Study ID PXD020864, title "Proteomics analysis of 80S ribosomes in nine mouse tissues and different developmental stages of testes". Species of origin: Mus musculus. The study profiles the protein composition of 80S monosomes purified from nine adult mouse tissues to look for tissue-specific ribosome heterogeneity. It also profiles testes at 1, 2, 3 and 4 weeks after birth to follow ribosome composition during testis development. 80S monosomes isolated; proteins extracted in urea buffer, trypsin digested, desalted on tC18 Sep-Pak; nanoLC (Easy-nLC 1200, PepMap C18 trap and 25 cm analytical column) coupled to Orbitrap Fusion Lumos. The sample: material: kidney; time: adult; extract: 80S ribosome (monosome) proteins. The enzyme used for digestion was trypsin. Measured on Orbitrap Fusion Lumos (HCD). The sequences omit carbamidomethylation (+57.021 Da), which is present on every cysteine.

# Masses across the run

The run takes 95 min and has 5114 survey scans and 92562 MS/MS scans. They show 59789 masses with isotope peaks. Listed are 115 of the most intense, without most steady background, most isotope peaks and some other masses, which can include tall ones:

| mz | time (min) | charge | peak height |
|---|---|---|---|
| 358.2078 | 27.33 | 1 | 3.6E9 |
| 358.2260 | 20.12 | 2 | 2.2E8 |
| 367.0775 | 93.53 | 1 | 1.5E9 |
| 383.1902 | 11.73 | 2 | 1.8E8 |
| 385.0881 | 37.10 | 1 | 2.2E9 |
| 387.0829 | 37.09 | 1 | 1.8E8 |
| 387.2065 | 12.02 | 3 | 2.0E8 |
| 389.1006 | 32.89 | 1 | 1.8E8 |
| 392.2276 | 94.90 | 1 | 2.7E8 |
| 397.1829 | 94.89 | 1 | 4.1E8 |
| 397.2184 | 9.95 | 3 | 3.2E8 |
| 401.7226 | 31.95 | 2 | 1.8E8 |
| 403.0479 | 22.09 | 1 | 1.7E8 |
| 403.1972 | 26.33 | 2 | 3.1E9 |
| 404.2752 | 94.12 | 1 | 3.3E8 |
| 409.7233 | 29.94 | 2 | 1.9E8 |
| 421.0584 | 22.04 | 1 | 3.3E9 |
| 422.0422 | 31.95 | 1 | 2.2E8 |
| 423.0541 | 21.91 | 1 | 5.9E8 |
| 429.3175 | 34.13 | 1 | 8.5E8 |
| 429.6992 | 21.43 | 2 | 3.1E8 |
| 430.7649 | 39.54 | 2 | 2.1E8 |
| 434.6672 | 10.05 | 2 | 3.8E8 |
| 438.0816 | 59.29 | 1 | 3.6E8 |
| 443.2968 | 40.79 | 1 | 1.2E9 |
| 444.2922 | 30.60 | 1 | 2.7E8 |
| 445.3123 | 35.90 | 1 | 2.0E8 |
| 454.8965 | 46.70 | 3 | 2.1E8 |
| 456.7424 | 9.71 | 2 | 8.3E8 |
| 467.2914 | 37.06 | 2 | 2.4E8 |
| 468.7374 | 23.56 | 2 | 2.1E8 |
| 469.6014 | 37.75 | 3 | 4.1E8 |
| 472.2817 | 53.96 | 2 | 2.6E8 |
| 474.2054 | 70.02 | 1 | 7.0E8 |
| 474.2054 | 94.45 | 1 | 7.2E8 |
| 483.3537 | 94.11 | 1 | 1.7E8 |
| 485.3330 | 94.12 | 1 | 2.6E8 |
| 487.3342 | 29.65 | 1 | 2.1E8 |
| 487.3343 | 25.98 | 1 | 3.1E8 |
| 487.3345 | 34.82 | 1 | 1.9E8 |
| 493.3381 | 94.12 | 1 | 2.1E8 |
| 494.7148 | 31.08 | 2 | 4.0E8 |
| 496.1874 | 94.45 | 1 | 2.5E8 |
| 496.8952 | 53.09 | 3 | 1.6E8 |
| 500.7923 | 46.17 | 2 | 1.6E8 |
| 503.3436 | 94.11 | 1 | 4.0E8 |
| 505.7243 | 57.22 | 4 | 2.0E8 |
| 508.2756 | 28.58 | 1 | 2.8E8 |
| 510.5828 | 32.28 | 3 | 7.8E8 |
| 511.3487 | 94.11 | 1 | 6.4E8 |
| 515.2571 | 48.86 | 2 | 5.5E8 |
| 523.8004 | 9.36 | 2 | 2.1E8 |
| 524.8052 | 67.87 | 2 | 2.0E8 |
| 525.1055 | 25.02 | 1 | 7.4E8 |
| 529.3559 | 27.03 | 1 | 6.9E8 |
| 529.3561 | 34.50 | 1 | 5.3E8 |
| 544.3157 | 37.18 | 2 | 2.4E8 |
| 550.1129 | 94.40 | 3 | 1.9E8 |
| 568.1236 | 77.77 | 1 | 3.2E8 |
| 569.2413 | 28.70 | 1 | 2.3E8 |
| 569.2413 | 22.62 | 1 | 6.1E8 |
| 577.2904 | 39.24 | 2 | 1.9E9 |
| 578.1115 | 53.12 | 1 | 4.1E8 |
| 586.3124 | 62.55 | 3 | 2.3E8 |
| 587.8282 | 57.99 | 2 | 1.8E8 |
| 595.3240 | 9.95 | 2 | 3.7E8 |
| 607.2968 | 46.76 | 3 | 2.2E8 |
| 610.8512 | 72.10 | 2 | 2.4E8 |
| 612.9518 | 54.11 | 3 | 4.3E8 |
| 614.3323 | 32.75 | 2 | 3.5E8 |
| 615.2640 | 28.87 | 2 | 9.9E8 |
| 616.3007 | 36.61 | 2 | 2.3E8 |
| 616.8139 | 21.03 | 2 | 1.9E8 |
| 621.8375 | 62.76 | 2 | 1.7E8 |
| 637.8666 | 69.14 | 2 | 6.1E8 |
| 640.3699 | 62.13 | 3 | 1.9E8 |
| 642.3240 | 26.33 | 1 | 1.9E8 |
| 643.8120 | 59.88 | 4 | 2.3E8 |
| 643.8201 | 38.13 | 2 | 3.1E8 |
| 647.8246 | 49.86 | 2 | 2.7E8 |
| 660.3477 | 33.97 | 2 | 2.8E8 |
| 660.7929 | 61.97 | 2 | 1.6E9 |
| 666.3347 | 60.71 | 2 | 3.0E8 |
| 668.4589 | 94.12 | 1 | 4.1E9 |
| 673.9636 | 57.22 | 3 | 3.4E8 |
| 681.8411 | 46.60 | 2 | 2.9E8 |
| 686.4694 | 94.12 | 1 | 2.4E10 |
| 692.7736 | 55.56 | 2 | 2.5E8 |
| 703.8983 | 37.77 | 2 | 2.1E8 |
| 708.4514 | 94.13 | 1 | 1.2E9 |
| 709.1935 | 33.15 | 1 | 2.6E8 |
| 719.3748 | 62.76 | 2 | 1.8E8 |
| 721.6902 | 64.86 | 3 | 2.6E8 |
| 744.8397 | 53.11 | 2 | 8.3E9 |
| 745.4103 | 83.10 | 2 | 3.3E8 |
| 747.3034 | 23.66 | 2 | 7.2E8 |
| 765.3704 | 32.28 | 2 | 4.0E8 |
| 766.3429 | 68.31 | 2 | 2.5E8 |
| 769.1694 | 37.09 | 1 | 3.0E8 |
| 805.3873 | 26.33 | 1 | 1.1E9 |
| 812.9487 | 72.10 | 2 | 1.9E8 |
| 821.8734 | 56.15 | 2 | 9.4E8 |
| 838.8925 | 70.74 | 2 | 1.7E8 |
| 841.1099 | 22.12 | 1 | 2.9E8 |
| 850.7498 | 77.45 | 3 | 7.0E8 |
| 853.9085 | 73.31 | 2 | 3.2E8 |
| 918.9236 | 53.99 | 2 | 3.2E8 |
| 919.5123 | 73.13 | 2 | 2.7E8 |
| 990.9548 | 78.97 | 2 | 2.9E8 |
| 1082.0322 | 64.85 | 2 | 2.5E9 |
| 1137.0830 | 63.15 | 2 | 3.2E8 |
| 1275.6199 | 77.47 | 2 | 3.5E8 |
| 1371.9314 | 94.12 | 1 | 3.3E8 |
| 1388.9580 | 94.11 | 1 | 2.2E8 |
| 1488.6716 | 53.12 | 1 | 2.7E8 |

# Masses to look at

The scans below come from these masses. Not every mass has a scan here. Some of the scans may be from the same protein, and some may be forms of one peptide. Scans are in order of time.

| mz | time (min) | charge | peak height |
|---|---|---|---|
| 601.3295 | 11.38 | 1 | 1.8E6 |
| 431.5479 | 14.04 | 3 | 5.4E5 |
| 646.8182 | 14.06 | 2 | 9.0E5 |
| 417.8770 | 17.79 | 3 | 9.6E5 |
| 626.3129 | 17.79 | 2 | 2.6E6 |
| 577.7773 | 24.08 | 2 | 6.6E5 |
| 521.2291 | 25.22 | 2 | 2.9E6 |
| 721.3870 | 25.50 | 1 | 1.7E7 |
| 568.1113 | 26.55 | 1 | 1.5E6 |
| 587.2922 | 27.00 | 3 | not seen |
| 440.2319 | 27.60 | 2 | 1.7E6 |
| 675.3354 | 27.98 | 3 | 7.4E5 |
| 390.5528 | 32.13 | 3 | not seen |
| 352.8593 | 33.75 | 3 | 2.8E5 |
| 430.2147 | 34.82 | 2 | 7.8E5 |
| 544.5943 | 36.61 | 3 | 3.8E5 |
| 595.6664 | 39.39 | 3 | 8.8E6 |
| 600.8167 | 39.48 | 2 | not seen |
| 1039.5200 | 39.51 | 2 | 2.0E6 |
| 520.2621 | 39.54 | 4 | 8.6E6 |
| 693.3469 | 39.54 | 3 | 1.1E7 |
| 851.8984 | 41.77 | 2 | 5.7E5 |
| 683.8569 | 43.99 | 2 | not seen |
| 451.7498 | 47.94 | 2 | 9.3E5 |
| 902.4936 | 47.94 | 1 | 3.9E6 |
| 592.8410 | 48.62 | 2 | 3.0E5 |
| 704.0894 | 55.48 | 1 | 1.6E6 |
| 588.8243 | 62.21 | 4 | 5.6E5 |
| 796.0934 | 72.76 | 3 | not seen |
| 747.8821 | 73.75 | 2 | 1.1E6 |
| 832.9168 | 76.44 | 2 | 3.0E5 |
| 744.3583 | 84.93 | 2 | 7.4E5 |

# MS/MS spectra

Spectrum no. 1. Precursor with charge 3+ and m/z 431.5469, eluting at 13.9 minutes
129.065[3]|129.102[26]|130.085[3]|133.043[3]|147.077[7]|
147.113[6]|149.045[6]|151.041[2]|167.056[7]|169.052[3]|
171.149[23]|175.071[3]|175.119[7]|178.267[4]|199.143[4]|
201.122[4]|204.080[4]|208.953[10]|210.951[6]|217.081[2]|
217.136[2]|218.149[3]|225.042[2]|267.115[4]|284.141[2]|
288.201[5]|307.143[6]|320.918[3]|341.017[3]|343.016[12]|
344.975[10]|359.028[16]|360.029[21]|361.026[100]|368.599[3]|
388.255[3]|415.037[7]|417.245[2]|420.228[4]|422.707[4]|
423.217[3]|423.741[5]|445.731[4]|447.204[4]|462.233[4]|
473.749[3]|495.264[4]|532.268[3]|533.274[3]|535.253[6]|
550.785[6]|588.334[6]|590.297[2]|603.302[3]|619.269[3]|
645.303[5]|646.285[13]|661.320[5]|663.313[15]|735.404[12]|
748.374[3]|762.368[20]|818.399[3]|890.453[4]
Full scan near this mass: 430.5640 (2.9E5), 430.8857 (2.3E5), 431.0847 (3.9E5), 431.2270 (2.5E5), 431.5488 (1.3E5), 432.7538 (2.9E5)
Peptide: SSEVKTEDELR (probable)
Source protein: Methylglutaconyl-CoA hydratase, mitochondrial (Auh, Q9JLZ3)
Ion assignments: 175.12 [y1], 288.20 [y2], 417.25 [y3], 532.27 [y4], 661.32 [y5], 762.37 [y6], 890.45 [y7], 445.73 [y7^2], 495.26 [y8^2], 603.30 [y10^2], 175.07 [b2], 550.79 [y9-H2O^2], 147.08 [a2]

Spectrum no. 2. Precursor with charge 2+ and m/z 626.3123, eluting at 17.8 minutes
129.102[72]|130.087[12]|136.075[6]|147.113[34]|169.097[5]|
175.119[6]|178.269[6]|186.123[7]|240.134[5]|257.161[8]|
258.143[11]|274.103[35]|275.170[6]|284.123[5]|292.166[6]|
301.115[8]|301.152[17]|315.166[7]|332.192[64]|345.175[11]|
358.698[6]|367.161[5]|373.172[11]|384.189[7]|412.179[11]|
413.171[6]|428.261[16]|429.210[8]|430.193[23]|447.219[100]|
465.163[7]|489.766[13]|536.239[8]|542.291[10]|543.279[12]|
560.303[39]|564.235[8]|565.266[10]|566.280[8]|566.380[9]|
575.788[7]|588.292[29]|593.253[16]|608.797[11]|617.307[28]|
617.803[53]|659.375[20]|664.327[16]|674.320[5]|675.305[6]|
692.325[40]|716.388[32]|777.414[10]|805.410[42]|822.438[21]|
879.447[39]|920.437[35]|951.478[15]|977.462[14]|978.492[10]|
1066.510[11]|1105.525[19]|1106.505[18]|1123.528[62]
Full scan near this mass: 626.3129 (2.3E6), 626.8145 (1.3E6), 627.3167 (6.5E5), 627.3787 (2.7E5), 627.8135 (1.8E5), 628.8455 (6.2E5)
Peptide: TGDVYKCPVGR (secure)
Source protein: Integrin alpha-1 (Itga1, Q3V3R4)
Ion assignments: 175.12 [y1], 428.26 [y4], 588.29 [y5], 716.39 [y6], 358.70 [y6^2], 879.45 [y7], 489.77 [y8^2], 575.79 [y10^2], 274.10 [b3], 373.17 [b4], 536.24 [b5], 664.33 [b6], 345.18 [a4], 617.31 [prec-H2O^2], 617.80 [prec-NH3^2], 136.08 [Y immonium]

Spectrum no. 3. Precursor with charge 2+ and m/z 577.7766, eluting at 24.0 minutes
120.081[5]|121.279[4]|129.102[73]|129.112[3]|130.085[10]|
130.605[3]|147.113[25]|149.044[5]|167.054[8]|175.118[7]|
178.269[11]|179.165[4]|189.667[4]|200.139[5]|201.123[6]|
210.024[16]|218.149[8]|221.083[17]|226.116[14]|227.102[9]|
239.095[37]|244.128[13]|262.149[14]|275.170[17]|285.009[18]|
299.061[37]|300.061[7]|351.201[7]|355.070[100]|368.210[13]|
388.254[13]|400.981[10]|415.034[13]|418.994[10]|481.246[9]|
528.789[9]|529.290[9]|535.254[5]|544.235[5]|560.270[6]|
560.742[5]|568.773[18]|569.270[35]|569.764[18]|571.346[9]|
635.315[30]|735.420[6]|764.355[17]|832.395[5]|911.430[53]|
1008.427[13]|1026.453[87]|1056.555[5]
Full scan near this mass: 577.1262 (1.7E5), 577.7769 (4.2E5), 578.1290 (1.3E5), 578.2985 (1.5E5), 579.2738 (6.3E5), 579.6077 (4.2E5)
Peptide: KDFESCLGAK (secure)
Source protein: Cytoplasmic aconitate hydratase (Aco1, P28271)
Ion assignments: 147.11 [y1], 218.15 [y2], 275.17 [y3], 388.25 [y4], 635.32 [y6], 764.36 [y7], 911.43 [y8], 1026.45 [y9], 244.13 [b2], 1008.43 [b9], 129.10 [y1-H2O], 130.09 [y1-NH3], 200.14 [y2-H2O], 201.12 [y2-NH3], 226.12 [b2-H2O], 227.10 [b2-NH3], 568.77 [prec-H2O^2], 569.27 [prec-NH3^2], 120.08 [F immonium]

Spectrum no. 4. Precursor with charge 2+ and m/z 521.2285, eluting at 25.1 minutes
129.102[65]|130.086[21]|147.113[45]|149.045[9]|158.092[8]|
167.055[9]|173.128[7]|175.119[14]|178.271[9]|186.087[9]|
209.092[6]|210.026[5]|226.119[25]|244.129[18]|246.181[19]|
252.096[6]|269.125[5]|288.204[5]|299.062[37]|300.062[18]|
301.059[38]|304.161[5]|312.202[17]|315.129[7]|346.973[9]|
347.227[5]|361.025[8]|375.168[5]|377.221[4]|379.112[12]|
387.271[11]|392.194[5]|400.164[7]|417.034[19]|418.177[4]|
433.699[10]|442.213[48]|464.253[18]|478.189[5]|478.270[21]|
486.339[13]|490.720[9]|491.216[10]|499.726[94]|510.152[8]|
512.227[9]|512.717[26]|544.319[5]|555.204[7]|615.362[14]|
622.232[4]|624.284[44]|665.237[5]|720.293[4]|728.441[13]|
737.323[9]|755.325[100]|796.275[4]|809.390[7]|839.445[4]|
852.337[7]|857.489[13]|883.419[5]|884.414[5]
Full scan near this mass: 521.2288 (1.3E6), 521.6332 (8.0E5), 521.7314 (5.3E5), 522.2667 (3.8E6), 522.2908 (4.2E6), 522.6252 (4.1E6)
Peptide: KDMCSWSK (uncertain)
Source protein: Unconventional myosin-Va (Myo5a, Q99104), if the peptide is right
Ion assignments: 147.11 [y1], 244.13 [b2], 375.17 [b3], 622.23 [b5], 129.10 [y1-H2O], 130.09 [y1-NH3], 226.12 [b2-H2O], 512.23 [prec-H2O^2], 512.72 [prec-NH3^2]

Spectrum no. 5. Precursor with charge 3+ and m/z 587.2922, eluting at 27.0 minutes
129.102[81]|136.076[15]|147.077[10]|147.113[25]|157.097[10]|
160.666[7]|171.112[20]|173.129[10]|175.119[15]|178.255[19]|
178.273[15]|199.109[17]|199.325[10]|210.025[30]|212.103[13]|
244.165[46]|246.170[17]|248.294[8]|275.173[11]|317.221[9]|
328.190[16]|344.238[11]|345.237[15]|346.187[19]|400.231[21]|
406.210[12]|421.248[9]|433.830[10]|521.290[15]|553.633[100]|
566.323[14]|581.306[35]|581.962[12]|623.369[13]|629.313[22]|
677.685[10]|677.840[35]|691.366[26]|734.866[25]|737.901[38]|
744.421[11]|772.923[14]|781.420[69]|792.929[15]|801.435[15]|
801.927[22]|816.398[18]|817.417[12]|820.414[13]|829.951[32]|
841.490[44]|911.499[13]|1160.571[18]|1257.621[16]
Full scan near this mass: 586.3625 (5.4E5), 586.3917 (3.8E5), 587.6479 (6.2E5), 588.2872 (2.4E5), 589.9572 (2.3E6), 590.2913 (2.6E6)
Peptide: KYGGPPPGWEGPHPQR (secure)
Source protein: RNA-binding protein 47 (Rbm47, Q91WT8)
Ion assignments: 175.12 [y1], 400.23 [y3], 691.37 [y6], 346.19 [y6^2], 820.41 [y7], 1160.57 [y10], 1257.62 [y11], 629.31 [y11^2], 677.84 [y12^2], 734.87 [y14^2], 816.40 [y15^2], 406.21 [b4], 212.10 [int. GGP], 136.08 [Y immonium]

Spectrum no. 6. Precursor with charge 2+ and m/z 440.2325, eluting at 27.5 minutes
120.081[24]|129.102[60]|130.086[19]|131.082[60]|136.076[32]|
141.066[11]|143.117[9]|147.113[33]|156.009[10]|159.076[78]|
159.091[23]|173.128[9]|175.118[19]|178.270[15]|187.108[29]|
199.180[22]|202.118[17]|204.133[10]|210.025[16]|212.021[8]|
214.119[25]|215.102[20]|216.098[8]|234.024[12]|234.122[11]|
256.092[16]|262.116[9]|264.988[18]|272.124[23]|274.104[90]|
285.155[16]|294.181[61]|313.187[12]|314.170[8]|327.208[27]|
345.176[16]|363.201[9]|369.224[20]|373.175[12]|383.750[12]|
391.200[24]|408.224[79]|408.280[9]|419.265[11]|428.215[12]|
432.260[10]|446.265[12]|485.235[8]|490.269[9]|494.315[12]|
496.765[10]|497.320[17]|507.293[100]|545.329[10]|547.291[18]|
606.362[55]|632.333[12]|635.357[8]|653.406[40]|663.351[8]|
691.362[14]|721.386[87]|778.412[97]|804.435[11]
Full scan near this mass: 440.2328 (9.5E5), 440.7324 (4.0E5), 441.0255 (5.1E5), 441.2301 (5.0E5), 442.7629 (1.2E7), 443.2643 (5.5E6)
Peptide: TGDVVNFK (secure)
Source protein: Integrin alpha-1 (Itga1, Q3V3R4)
Ion assignments: 147.11 [y1], 294.18 [y2], 408.22 [y3], 507.29 [y4], 606.36 [y5], 721.39 [y6], 778.41 [y7], 159.08 [b2], 274.10 [b3], 373.18 [b4], 129.10 [y1-H2O], 130.09 [y1-NH3], 391.20 [y3-NH3], 490.27 [y4-NH3], 141.07 [b2-H2O], 256.09 [b3-H2O], 131.08 [a2], 345.18 [a4], 187.11 [int. DV-CO], 214.12 [int. VN], 215.10 [int. DV], 272.12 [int. GDV], 313.19 [int. VVN], 314.17 [int. DVV], 428.22 [int. DVVN], 120.08 [F immonium]

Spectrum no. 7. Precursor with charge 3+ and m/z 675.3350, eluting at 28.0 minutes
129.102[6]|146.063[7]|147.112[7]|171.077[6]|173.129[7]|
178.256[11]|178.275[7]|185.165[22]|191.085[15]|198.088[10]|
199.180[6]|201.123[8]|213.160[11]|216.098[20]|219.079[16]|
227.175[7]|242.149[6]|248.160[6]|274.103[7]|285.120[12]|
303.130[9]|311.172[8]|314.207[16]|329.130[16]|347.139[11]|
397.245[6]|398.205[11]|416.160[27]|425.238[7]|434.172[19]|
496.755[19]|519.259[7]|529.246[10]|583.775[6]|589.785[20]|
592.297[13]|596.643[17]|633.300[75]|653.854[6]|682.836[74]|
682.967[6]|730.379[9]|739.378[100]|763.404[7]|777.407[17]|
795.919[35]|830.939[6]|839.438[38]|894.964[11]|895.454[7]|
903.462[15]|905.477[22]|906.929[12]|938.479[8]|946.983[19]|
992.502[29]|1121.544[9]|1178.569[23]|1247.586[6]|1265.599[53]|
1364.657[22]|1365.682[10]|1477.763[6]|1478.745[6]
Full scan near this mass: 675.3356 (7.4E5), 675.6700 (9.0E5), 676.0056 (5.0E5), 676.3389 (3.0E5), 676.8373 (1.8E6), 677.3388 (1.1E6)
Peptide: MSQSIIVSGESGAGKTENTK (secure)
Source protein: Unconventional myosin-VI (Myo6, Q64331)
Ion assignments: 147.11 [y1], 248.16 [y2], 592.30 [y5], 777.41 [y7], 905.48 [y9], 992.50 [y10], 496.76 [y10^2], 1121.54 [y11], 1178.57 [y12], 589.79 [y12^2], 1265.60 [y13], 633.30 [y13^2], 1364.66 [y14], 682.84 [y14^2], 1477.76 [y15], 739.38 [y15^2], 795.92 [y16^2], 839.44 [y17^2], 946.98 [y19^2], 219.08 [b2], 347.14 [b3], 434.17 [b4], 903.46 [b9], 1247.59 [b13], 129.10 [y1-H2O], 730.38 [y15-H2O^2], 894.96 [y18-NH3^2], 938.48 [y19-NH3^2], 329.13 [b3-H2O], 416.16 [b4-H2O], 529.25 [b5-H2O], 191.09 [a2], 173.13 [int. SI-CO], 185.17 [int. IV-CO], 198.09 [int. SQ-H2O], 199.18 [int. II-CO], 201.12 [int. SI], 213.16 [int. IV], 216.10 [int. SQ], 227.18 [int. II], 274.10 [int. SGE], 285.12 [int. SQS-H2O], 303.13 [int. SQS], 314.21 [int. SII]

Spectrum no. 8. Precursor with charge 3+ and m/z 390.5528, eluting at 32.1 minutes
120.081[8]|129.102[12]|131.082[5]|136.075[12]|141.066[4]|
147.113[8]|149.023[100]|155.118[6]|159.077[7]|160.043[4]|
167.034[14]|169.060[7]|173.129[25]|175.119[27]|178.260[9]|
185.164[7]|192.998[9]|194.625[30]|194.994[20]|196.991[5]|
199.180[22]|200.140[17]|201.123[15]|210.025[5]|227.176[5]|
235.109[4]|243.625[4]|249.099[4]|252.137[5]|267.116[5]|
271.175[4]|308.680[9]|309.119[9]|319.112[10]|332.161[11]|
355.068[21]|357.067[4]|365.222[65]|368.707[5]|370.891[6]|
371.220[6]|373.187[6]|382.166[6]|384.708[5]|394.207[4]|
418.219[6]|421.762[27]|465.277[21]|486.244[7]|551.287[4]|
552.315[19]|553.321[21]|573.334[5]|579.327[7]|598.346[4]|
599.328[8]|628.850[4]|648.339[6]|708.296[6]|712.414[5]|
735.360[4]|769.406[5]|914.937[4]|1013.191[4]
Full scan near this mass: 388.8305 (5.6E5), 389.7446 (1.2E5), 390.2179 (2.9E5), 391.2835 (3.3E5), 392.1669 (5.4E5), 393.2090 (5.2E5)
Peptide: no confident match

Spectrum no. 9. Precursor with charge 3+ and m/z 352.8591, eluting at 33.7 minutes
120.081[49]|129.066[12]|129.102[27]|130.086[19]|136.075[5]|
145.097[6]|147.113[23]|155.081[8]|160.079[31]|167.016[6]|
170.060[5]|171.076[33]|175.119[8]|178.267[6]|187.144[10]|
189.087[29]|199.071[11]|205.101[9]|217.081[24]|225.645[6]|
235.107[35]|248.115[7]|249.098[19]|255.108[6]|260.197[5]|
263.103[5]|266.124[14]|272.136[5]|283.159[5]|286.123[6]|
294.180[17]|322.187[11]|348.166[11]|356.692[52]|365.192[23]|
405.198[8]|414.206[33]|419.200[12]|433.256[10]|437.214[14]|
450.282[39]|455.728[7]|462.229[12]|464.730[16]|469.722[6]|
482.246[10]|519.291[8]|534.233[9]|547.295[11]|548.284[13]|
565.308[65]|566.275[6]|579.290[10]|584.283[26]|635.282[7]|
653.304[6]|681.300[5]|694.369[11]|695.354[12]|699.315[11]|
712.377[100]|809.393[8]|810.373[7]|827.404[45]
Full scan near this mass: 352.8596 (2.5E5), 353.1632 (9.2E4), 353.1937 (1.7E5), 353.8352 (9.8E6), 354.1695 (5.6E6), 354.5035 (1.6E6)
Peptide: QHVIPGMFK (secure)
Source protein: Cytoplasmic aconitate hydratase (Aco1, P28271)
Ion assignments: 147.11 [y1], 294.18 [y2], 482.25 [y4], 579.29 [y5], 266.12 [b2], 365.19 [b3], 455.73 [b8^2], 129.10 [y1-H2O], 130.09 [y1-NH3], 248.12 [b2-H2O], 249.10 [b2-NH3], 348.17 [b3-NH3], 120.08 [F immonium]
Likely co-fragmented peptide: MTDFDRFK (3+), giving 450.28 [y3], 565.31 [y4], 712.38 [y5], 827.40 [y6]

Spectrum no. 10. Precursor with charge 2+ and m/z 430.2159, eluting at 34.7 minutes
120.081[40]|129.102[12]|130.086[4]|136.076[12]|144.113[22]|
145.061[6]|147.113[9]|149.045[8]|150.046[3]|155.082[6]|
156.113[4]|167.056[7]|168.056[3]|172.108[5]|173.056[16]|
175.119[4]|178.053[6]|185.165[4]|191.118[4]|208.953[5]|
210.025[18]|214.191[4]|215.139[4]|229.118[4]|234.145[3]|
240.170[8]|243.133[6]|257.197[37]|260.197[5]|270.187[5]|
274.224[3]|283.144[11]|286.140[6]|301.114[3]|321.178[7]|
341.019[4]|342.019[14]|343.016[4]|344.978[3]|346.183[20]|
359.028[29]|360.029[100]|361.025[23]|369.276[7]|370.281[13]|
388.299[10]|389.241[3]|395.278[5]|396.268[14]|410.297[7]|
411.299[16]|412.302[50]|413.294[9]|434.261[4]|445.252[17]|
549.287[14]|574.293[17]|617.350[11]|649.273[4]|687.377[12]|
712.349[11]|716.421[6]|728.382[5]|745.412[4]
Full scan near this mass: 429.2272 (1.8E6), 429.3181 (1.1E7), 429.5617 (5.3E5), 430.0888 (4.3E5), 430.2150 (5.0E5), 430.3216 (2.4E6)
Peptide: [+43.0058]-EIEVGGGR (uncertain) or FYDLSSK (outside chance)
The fragments do not clearly separate these candidates.
Source protein: Small ribosomal subunit protein eS7 (Rps7, P62082), if the peptide is right
Ion assignments (top candidate): 175.12 [y1], 346.18 [y4], 445.25 [y5], 574.29 [y6], 687.38 [y7], 173.06 [b1], 286.14 [b2], 145.06 [a1]

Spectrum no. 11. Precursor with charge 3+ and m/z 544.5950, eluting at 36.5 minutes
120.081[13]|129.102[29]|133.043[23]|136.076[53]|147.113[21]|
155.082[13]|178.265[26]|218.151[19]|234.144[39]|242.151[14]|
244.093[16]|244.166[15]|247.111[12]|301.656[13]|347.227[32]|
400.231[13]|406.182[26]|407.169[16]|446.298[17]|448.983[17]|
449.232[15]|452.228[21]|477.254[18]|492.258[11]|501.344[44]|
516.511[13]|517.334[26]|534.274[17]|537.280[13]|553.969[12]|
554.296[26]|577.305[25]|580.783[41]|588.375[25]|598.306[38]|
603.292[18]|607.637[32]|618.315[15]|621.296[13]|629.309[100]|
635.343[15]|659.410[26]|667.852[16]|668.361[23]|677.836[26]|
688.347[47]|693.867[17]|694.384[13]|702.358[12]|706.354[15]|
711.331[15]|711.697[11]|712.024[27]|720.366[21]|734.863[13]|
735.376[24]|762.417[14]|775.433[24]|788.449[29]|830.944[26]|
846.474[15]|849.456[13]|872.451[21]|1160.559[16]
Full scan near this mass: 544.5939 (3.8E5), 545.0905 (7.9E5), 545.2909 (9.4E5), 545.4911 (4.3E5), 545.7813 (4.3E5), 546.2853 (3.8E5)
Compared with scan 5, the neutral mass is about 128.09 Da lighter. Shared peaks include scan 5's y3, y10, y11^2, y12^2 and y14^2.
Peptide: YGGPPPGWEGPHPQR (secure)
Source protein: RNA-binding protein 47 (Rbm47, Q91WT8)
Ion assignments: 400.23 [y3], 1160.56 [y10], 580.78 [y10^2], 629.31 [y11^2], 677.84 [y12^2], 452.23 [y12^3], 734.86 [y14^2], 136.08 [Y immonium]

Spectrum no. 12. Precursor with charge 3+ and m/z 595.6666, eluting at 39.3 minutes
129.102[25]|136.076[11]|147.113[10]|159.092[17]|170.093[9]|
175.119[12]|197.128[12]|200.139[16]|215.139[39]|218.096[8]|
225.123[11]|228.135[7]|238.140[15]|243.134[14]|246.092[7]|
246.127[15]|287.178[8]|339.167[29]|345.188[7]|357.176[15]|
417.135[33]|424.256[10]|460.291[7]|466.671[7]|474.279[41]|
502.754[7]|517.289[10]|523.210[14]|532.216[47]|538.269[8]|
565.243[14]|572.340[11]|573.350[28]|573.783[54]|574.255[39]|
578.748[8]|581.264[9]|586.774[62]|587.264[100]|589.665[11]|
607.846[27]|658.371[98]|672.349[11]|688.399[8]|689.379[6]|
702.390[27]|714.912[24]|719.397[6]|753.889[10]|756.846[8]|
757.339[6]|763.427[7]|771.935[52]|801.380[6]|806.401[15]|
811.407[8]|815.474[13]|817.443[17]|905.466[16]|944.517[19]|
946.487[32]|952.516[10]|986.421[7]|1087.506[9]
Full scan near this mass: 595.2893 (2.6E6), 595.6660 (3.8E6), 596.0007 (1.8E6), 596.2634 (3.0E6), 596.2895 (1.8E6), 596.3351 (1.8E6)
Peptide: ELNITAAKEIEVGGGRK (secure)
Source protein: Small ribosomal subunit protein eS7 (Rps7, P62082)
Ion assignments: 147.11 [y1], 474.28 [y5], 573.35 [y6], 287.18 [y6^2], 702.39 [y7], 815.47 [y8], 944.52 [y9], 607.85 [y12^2], 658.37 [y13^2], 714.91 [y14^2], 771.94 [y15^2], 243.13 [b2], 357.18 [b3], 129.10 [y1-H2O], 763.43 [y15-NH3^2], 225.12 [b2-H2O], 339.17 [b3-H2O], 952.52 [b9-H2O], 215.14 [a2], 589.67 [prec-H2O^3]
Likely co-fragmented peptide: NMEEEVAITR (2+), giving 175.12 [y1], 246.09 [b2], 460.29 [y4], 688.40 [y6], 817.44 [y7], 946.49 [y8]

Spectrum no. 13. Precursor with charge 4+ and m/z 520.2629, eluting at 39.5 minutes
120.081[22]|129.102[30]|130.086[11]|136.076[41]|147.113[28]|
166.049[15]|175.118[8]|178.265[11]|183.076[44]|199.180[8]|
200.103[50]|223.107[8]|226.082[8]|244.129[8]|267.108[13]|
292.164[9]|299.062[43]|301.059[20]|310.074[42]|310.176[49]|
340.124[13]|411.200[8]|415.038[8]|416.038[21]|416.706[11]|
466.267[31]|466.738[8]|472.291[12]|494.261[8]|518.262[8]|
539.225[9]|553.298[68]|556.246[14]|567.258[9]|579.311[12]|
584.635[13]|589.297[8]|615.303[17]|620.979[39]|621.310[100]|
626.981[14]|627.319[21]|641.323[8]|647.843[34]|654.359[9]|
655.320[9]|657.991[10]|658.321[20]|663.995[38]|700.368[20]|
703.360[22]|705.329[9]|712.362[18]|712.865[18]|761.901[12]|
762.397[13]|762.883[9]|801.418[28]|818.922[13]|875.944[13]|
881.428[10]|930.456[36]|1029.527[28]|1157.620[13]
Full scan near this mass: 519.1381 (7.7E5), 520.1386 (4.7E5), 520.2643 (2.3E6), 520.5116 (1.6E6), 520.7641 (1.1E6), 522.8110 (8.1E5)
Peptide: AQQNNVEHKVETFSGVYK (secure)
Source protein: Small ribosomal subunit protein eS7 (Rps7, P62082)
Ion assignments: 147.11 [y1], 310.18 [y2], 466.27 [y4], 553.30 [y5], 700.37 [y6], 801.42 [y7], 930.46 [y8], 1029.53 [y9], 1157.62 [y10], 579.31 [y10^2], 647.84 [y11^2], 712.36 [y12^2], 761.90 [y13^2], 818.92 [y14^2], 875.94 [y15^2], 626.98 [y16^3], 200.10 [b2], 556.25 [b5], 655.32 [b6], 129.10 [y1-H2O], 130.09 [y1-NH3], 292.16 [y2-H2O], 703.36 [y12-H2O^2], 183.08 [b2-NH3], 539.23 [b5-NH3], 627.32 [a6], 244.13 [int. SGV], 267.11 [int. EH], 120.08 [F immonium], 136.08 [Y immonium], 712.87 [y12^2+i], 762.40 [y13^2+i]

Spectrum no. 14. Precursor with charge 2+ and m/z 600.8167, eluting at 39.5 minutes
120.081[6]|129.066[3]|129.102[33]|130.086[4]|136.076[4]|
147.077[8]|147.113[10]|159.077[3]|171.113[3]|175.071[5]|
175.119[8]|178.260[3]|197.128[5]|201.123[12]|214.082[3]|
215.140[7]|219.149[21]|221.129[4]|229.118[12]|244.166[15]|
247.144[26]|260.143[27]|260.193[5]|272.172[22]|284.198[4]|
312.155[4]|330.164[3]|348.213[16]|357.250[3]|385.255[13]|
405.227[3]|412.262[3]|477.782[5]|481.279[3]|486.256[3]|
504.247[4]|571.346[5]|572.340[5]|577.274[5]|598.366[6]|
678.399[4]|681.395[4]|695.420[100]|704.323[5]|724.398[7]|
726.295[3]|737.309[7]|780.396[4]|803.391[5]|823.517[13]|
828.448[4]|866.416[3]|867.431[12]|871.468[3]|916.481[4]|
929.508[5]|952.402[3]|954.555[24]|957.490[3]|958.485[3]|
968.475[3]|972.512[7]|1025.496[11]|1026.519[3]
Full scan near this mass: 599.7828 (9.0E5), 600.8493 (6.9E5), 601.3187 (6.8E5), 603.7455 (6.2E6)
Peptide: VETFSGVYK[+43.0058]K (uncertain)
Source protein: Small ribosomal subunit protein eS7 (Rps7, P62082), if the peptide is right
Ion assignments: 147.11 [y1], 481.28 [y3], 724.40 [y6], 871.47 [y7], 972.51 [y8], 229.12 [b2], 330.16 [b3], 129.10 [y1-H2O], 130.09 [y1-NH3], 312.16 [b3-H2O], 201.12 [a2], 120.08 [F immonium], 136.08 [Y immonium]

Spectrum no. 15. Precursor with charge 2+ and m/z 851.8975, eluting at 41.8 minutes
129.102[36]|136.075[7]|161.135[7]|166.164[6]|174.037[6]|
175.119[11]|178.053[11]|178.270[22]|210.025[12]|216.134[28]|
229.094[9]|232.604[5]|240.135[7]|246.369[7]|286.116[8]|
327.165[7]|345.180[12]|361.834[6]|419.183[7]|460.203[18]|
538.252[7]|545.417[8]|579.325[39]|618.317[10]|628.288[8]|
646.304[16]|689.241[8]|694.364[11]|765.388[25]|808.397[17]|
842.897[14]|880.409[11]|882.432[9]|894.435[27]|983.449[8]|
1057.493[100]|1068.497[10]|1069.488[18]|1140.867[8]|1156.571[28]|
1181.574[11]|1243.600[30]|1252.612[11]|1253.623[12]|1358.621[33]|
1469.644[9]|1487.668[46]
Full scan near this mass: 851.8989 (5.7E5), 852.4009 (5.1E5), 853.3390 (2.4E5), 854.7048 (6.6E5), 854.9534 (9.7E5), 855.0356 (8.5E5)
Peptide: SKEDSVYEADLQYR (secure)
Source protein: Integrin alpha-1 (Itga1, Q3V3R4)
Ion assignments: 175.12 [y1], 579.33 [y4], 694.36 [y5], 765.39 [y6], 894.44 [y7], 1057.49 [y8], 1156.57 [y9], 1243.60 [y10], 1358.62 [y11], 1487.67 [y12], 808.40 [y13^2], 216.13 [b2], 345.18 [b3], 460.20 [b4], 646.30 [b6], 1469.64 [y12-H2O], 327.17 [b3-H2O], 628.29 [b6-H2O], 842.90 [prec-H2O^2], 136.08 [Y immonium]

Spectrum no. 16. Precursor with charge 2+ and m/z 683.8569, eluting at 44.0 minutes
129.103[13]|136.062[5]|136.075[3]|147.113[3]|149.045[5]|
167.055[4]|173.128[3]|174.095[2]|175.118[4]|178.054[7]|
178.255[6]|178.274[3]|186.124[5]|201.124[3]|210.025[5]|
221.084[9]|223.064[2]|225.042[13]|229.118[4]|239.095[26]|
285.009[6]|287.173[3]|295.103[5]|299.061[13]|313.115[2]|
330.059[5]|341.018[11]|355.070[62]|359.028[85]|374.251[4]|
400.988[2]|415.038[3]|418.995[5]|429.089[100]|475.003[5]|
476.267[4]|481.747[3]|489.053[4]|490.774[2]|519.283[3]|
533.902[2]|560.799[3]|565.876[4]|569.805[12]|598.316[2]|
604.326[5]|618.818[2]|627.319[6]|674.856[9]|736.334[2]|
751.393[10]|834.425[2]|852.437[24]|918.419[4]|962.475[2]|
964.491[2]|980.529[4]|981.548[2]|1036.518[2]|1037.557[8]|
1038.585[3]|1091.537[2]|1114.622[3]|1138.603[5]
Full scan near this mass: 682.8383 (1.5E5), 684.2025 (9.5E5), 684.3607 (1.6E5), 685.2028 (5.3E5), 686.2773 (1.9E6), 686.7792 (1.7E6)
Peptide: LDTGKTFQAVMR (secure)
Source protein: Cytoplasmic aconitate hydratase (Aco1, P28271)
Ion assignments: 175.12 [y1], 476.27 [y4], 604.33 [y5], 751.39 [y6], 852.44 [y7], 980.53 [y8], 490.77 [y8^2], 1037.56 [y9], 519.28 [y9^2], 1138.60 [y10], 569.81 [y10^2], 627.32 [y11^2], 229.12 [b2], 481.75 [b9^2], 834.43 [y7-H2O], 560.80 [y10-H2O^2], 598.32 [b6-H2O], 201.12 [a2], 674.86 [prec-H2O^2], 287.17 [int. TGK]

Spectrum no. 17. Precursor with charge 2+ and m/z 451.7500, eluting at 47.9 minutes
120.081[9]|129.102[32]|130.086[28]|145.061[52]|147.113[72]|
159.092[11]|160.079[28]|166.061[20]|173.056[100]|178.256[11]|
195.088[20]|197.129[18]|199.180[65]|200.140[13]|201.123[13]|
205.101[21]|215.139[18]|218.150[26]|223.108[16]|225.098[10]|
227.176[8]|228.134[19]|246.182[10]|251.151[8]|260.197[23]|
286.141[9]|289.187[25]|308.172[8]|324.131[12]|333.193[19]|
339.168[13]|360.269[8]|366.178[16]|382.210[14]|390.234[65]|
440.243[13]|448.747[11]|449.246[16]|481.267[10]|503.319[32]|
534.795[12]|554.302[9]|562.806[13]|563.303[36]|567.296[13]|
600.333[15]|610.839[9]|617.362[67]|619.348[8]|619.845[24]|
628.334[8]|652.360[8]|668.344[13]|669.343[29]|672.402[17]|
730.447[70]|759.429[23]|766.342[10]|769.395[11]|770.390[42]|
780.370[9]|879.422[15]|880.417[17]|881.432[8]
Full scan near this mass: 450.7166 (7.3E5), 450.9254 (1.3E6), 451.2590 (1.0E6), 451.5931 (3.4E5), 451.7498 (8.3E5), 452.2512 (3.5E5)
Peptide: [+43.0058]-ELNITAAK (probable)
Source protein: Small ribosomal subunit protein eS7 (Rps7, P62082)
Ion assignments: 147.11 [y1], 218.15 [y2], 289.19 [y3], 390.23 [y4], 503.32 [y5], 617.36 [y6], 730.45 [y7], 173.06 [b1], 286.14 [b2], 129.10 [y1-H2O], 130.09 [y1-NH3], 200.14 [y2-H2O], 201.12 [y2-NH3], 600.33 [y6-NH3], 145.06 [a1], 197.13 [int. IT-H2O], 215.14 [int. IT], 228.13 [int. LN]

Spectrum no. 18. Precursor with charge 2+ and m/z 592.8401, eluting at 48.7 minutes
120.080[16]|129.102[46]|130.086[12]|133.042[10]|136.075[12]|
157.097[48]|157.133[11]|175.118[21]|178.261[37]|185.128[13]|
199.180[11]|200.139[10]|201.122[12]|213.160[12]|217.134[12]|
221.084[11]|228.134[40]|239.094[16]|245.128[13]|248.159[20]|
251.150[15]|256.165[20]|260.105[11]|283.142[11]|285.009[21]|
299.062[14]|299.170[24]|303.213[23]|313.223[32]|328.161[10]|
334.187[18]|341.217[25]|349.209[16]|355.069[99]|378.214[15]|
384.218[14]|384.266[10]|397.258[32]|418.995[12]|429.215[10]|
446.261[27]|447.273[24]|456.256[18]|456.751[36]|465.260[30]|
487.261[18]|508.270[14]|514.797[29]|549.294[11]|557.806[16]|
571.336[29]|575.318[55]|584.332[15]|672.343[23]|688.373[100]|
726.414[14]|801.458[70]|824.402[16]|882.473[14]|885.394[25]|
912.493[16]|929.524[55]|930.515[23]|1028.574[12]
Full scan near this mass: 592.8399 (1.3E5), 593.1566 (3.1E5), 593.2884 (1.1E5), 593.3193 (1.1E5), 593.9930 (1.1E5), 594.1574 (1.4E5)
Peptide: [+43.0058]-LVQLGQAEKR (probable)
Source protein: Ubiquinone biosynthesis protein COQ9, mitochondrial (Coq9, Q8K1Z0)
Ion assignments: 175.12 [y1], 303.21 [y2], 688.37 [y6], 801.46 [y7], 929.52 [y8], 465.26 [y8^2], 1028.57 [y9], 514.80 [y9^2], 157.10 [b1], 256.17 [b2], 384.22 [b3], 882.47 [b8], 912.49 [y8-NH3], 456.26 [y8-H2O^2], 456.75 [y8-NH3^2], 129.10 [a1], 584.33 [prec-NH3^2], 299.17 [int. QLG], 341.22 [int. VQL]

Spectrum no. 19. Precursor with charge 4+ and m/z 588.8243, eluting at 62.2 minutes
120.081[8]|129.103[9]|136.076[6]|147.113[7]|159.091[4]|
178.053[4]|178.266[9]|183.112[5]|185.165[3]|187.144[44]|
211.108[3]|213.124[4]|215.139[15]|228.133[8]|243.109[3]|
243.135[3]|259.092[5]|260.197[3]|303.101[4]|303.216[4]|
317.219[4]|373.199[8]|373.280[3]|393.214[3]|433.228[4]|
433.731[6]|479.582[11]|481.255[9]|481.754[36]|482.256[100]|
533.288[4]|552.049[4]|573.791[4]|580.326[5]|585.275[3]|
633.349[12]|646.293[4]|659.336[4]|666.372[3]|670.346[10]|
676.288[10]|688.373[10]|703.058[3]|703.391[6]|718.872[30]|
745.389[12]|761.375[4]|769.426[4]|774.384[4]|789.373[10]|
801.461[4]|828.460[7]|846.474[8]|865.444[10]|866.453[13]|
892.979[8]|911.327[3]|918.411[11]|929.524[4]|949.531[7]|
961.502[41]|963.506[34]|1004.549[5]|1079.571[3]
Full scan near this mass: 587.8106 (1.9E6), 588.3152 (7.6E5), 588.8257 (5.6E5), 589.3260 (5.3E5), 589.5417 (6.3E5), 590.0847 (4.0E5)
Compared with scan 18, this peptide measures about 1167.60 Da heavier. The peaks in common include scan 18's y2, y6, y7 and y8.
Peptide: LNQVLEEEQKLVQLGQAEKR (probable)
Source protein: Ubiquinone biosynthesis protein COQ9, mitochondrial (Coq9, Q8K1Z0)
Ion assignments: 303.22 [y2], 688.37 [y6], 801.46 [y7], 929.52 [y8], 828.46 [y14^2], 892.98 [y15^2], 949.53 [y16^2], 633.35 [y16^3], 666.37 [y17^3], 228.13 [b2], 211.11 [b2-NH3], 703.39 [b12-H2O^2]

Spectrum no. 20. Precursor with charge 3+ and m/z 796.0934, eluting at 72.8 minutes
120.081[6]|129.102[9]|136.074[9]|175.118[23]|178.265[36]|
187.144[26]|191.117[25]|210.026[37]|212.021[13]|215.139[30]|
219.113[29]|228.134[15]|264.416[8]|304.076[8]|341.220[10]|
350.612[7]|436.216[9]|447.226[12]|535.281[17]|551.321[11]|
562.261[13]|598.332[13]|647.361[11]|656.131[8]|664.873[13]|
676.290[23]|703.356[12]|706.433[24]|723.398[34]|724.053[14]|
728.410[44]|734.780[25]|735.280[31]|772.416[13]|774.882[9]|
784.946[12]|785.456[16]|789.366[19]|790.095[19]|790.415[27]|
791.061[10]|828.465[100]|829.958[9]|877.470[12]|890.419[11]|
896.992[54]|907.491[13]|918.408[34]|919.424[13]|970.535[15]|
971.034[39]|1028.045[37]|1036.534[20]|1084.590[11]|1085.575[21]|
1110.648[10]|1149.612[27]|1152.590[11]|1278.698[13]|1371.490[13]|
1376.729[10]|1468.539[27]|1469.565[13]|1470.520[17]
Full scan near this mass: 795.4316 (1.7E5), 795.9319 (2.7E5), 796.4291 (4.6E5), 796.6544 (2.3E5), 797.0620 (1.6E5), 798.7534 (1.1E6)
Peptide: AFLDFHSLPYQVVEVNPVRR (probable)
Source protein: Prostaglandin E synthase 2 (Ptges2, Q8BWM0)
Ion assignments: 175.12 [y1], 728.41 [y12^2], 784.95 [y13^2], 828.47 [y14^2], 896.99 [y15^2], 970.54 [y16^2], 1028.05 [y17^2], 1084.59 [y18^2], 723.40 [y18^3], 772.42 [y19^3], 219.11 [b2], 447.23 [b4], 1149.61 [y19-NH3^2], 191.12 [a2], 790.10 [prec-H2O^3], 790.42 [prec-NH3^3], 120.08 [F immonium], 136.07 [Y immonium]

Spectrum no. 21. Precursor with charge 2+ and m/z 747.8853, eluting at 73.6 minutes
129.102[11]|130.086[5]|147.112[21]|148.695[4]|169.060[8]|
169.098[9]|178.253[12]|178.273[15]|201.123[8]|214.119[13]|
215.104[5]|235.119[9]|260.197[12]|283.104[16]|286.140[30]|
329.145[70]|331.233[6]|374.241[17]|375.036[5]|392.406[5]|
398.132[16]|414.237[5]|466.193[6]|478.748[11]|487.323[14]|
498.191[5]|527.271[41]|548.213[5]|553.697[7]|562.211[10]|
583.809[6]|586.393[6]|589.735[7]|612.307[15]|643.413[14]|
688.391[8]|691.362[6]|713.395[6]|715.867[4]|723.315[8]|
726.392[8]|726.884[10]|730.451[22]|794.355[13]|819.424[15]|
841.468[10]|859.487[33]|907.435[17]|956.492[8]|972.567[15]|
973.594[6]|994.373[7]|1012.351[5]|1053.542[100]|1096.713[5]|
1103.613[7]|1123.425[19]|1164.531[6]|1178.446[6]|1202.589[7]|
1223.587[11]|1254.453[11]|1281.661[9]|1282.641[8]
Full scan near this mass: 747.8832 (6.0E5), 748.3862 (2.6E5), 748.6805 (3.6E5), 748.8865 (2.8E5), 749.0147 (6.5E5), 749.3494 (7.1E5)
Peptide: [+43.0058]-AVDIPHMDIEALK (probable)
Source protein: Large ribosomal subunit protein uL1 (Rpl10a, P53026)
Ion assignments: 147.11 [y1], 260.20 [y2], 331.23 [y3], 688.39 [y6], 819.42 [y7], 956.49 [y8], 478.75 [y8^2], 1053.54 [y9], 527.27 [y9^2], 583.81 [y10^2], 1281.66 [y11], 214.12 [b2], 329.15 [b3], 1164.53 [b10], 129.10 [y1-H2O], 130.09 [y1-NH3], 723.32 [int. PHMDIE]

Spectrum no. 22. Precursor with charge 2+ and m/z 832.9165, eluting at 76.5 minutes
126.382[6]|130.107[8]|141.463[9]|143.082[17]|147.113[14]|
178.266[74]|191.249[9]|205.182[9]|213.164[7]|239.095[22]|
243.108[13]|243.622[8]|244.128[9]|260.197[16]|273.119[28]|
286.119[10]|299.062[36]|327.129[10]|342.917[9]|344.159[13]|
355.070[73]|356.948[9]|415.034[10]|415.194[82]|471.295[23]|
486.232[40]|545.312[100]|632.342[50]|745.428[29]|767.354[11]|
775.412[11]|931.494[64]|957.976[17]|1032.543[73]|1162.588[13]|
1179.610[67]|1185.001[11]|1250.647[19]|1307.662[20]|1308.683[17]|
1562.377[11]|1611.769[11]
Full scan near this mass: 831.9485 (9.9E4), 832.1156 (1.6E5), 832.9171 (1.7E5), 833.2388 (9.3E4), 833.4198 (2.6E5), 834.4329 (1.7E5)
Peptide: [+43.0058]-VTNGAFTGEISPGMIK (probable)
Source protein: Triosephosphate isomerase (Tpi1, P17751)
Ion assignments: 147.11 [y1], 260.20 [y2], 545.31 [y5], 632.34 [y6], 745.43 [y7], 931.49 [y9], 1032.54 [y10], 1179.61 [y11], 1250.65 [y12], 1307.66 [y13], 143.08 [b1], 244.13 [b2], 415.19 [b4], 486.23 [b5], 1162.59 [y11-NH3], 243.11 [int. NGA], 273.12 [int. TNG], 344.16 [int. TNGA]

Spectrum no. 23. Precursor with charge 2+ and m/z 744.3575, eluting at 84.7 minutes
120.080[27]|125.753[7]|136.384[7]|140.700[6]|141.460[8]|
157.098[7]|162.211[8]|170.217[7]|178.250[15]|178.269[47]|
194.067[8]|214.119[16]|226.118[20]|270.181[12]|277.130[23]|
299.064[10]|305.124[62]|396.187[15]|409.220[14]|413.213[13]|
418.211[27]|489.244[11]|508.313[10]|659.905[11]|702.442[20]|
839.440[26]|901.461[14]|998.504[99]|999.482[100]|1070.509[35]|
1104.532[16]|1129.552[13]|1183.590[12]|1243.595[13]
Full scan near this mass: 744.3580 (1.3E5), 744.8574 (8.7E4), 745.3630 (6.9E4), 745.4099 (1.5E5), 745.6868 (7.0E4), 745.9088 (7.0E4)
Peptide: [+43.0058]-GGFLACGPLYAYR (outside chance)
Source protein: Integrin alpha-1 (Itga1, Q3V3R4), if the peptide is right
Ion assignments: 409.22 [y3], 839.44 [y7], 999.48 [y8], 1070.51 [y9], 1183.59 [y10], 305.12 [b3], 418.21 [b4], 489.24 [b5], 277.13 [a3], 120.08 [F immonium]

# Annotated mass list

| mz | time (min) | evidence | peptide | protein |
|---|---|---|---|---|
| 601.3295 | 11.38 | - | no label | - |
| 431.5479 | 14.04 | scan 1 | SSEVKTEDELR | Auh |
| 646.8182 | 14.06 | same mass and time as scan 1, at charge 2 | SSEVKTEDELR | Auh |
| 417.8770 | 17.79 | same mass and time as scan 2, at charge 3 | TGDVYKCPVGR | Itga1 |
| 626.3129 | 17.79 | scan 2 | TGDVYKCPVGR | Itga1 |
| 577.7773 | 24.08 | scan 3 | KDFESCLGAK | Aco1 |
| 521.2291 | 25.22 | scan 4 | KDMCSWSK (uncertain) | Myo5a, if the peptide is right |
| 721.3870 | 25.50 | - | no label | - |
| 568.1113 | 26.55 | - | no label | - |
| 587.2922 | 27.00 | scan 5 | KYGGPPPGWEGPHPQR | Rbm47 |
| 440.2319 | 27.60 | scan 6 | TGDVVNFK | Itga1 |
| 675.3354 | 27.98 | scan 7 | MSQSIIVSGESGAGKTENTK | Myo6 |
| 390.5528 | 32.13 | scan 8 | no label | - |
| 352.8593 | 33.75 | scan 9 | QHVIPGMFK | Aco1 |
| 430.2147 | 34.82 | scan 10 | [+43.0058]-EIEVGGGR (only a guess) | Rps7, if the peptide is right |
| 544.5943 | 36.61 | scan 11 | YGGPPPGWEGPHPQR | Rbm47 |
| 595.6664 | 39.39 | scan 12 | ELNITAAKEIEVGGGRK | Rps7 |
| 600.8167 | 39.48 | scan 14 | VETFSGVYK[+43.0058]K (only a guess) | Rps7, if the peptide is right |
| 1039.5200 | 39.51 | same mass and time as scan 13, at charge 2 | AQQNNVEHKVETFSGVYK | Rps7 |
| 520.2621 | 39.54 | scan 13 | AQQNNVEHKVETFSGVYK | Rps7 |
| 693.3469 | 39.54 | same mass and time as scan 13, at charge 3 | AQQNNVEHKVETFSGVYK | Rps7 |
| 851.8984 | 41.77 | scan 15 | SKEDSVYEADLQYR | Itga1 |
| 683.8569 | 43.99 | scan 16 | LDTGKTFQAVMR | Aco1 |
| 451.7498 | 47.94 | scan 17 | [+43.0058]-ELNITAAK | Rps7 |
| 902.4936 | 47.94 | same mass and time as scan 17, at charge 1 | [+43.0058]-ELNITAAK | Rps7 |
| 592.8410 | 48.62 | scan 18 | [+43.0058]-LVQLGQAEKR | Coq9 |
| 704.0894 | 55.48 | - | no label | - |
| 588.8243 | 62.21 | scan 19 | LNQVLEEEQKLVQLGQAEKR | Coq9 |
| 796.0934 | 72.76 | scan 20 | AFLDFHSLPYQVVEVNPVRR | Ptges2 |
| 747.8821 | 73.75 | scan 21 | [+43.0058]-AVDIPHMDIEALK | Rpl10a |
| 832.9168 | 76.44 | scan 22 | [+43.0058]-VTNGAFTGEISPGMIK | Tpi1 |
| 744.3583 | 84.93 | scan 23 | [+43.0058]-GGFLACGPLYAYR (only a guess) | Itga1, if the peptide is right |

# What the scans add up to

- Scans 2, 6 and 15: 3 peptides of Integrin alpha-1 (Itga1, Q3V3R4). These scans cover residues 76-86, 709-722 and 894-901 of its 1179 residues. Scan 23 may belong here too.
- Scans 3, 9 and 16: 3 peptides of Cytoplasmic aconitate hydratase (Aco1, P28271). These scans cover residues 387-396, 602-610 and 853-864 of its 889 residues.
- Scans 5 and 11: 2 peptides of RNA-binding protein 47 (Rbm47, Q91WT8). These scans cover residues 54-69 of its 590 residues.
- Scans 12, 13 and 17: 3 peptides of Small ribosomal subunit protein eS7 (Rps7, P62082). These scans cover residues 42-58 and 161-178 of its 194 residues. Scans 10 and 14 may belong here too.
- Scans 18 and 19: 2 peptides of Ubiquinone biosynthesis protein COQ9, mitochondrial (Coq9, Q8K1Z0). These scans cover residues 152-171 of its 313 residues.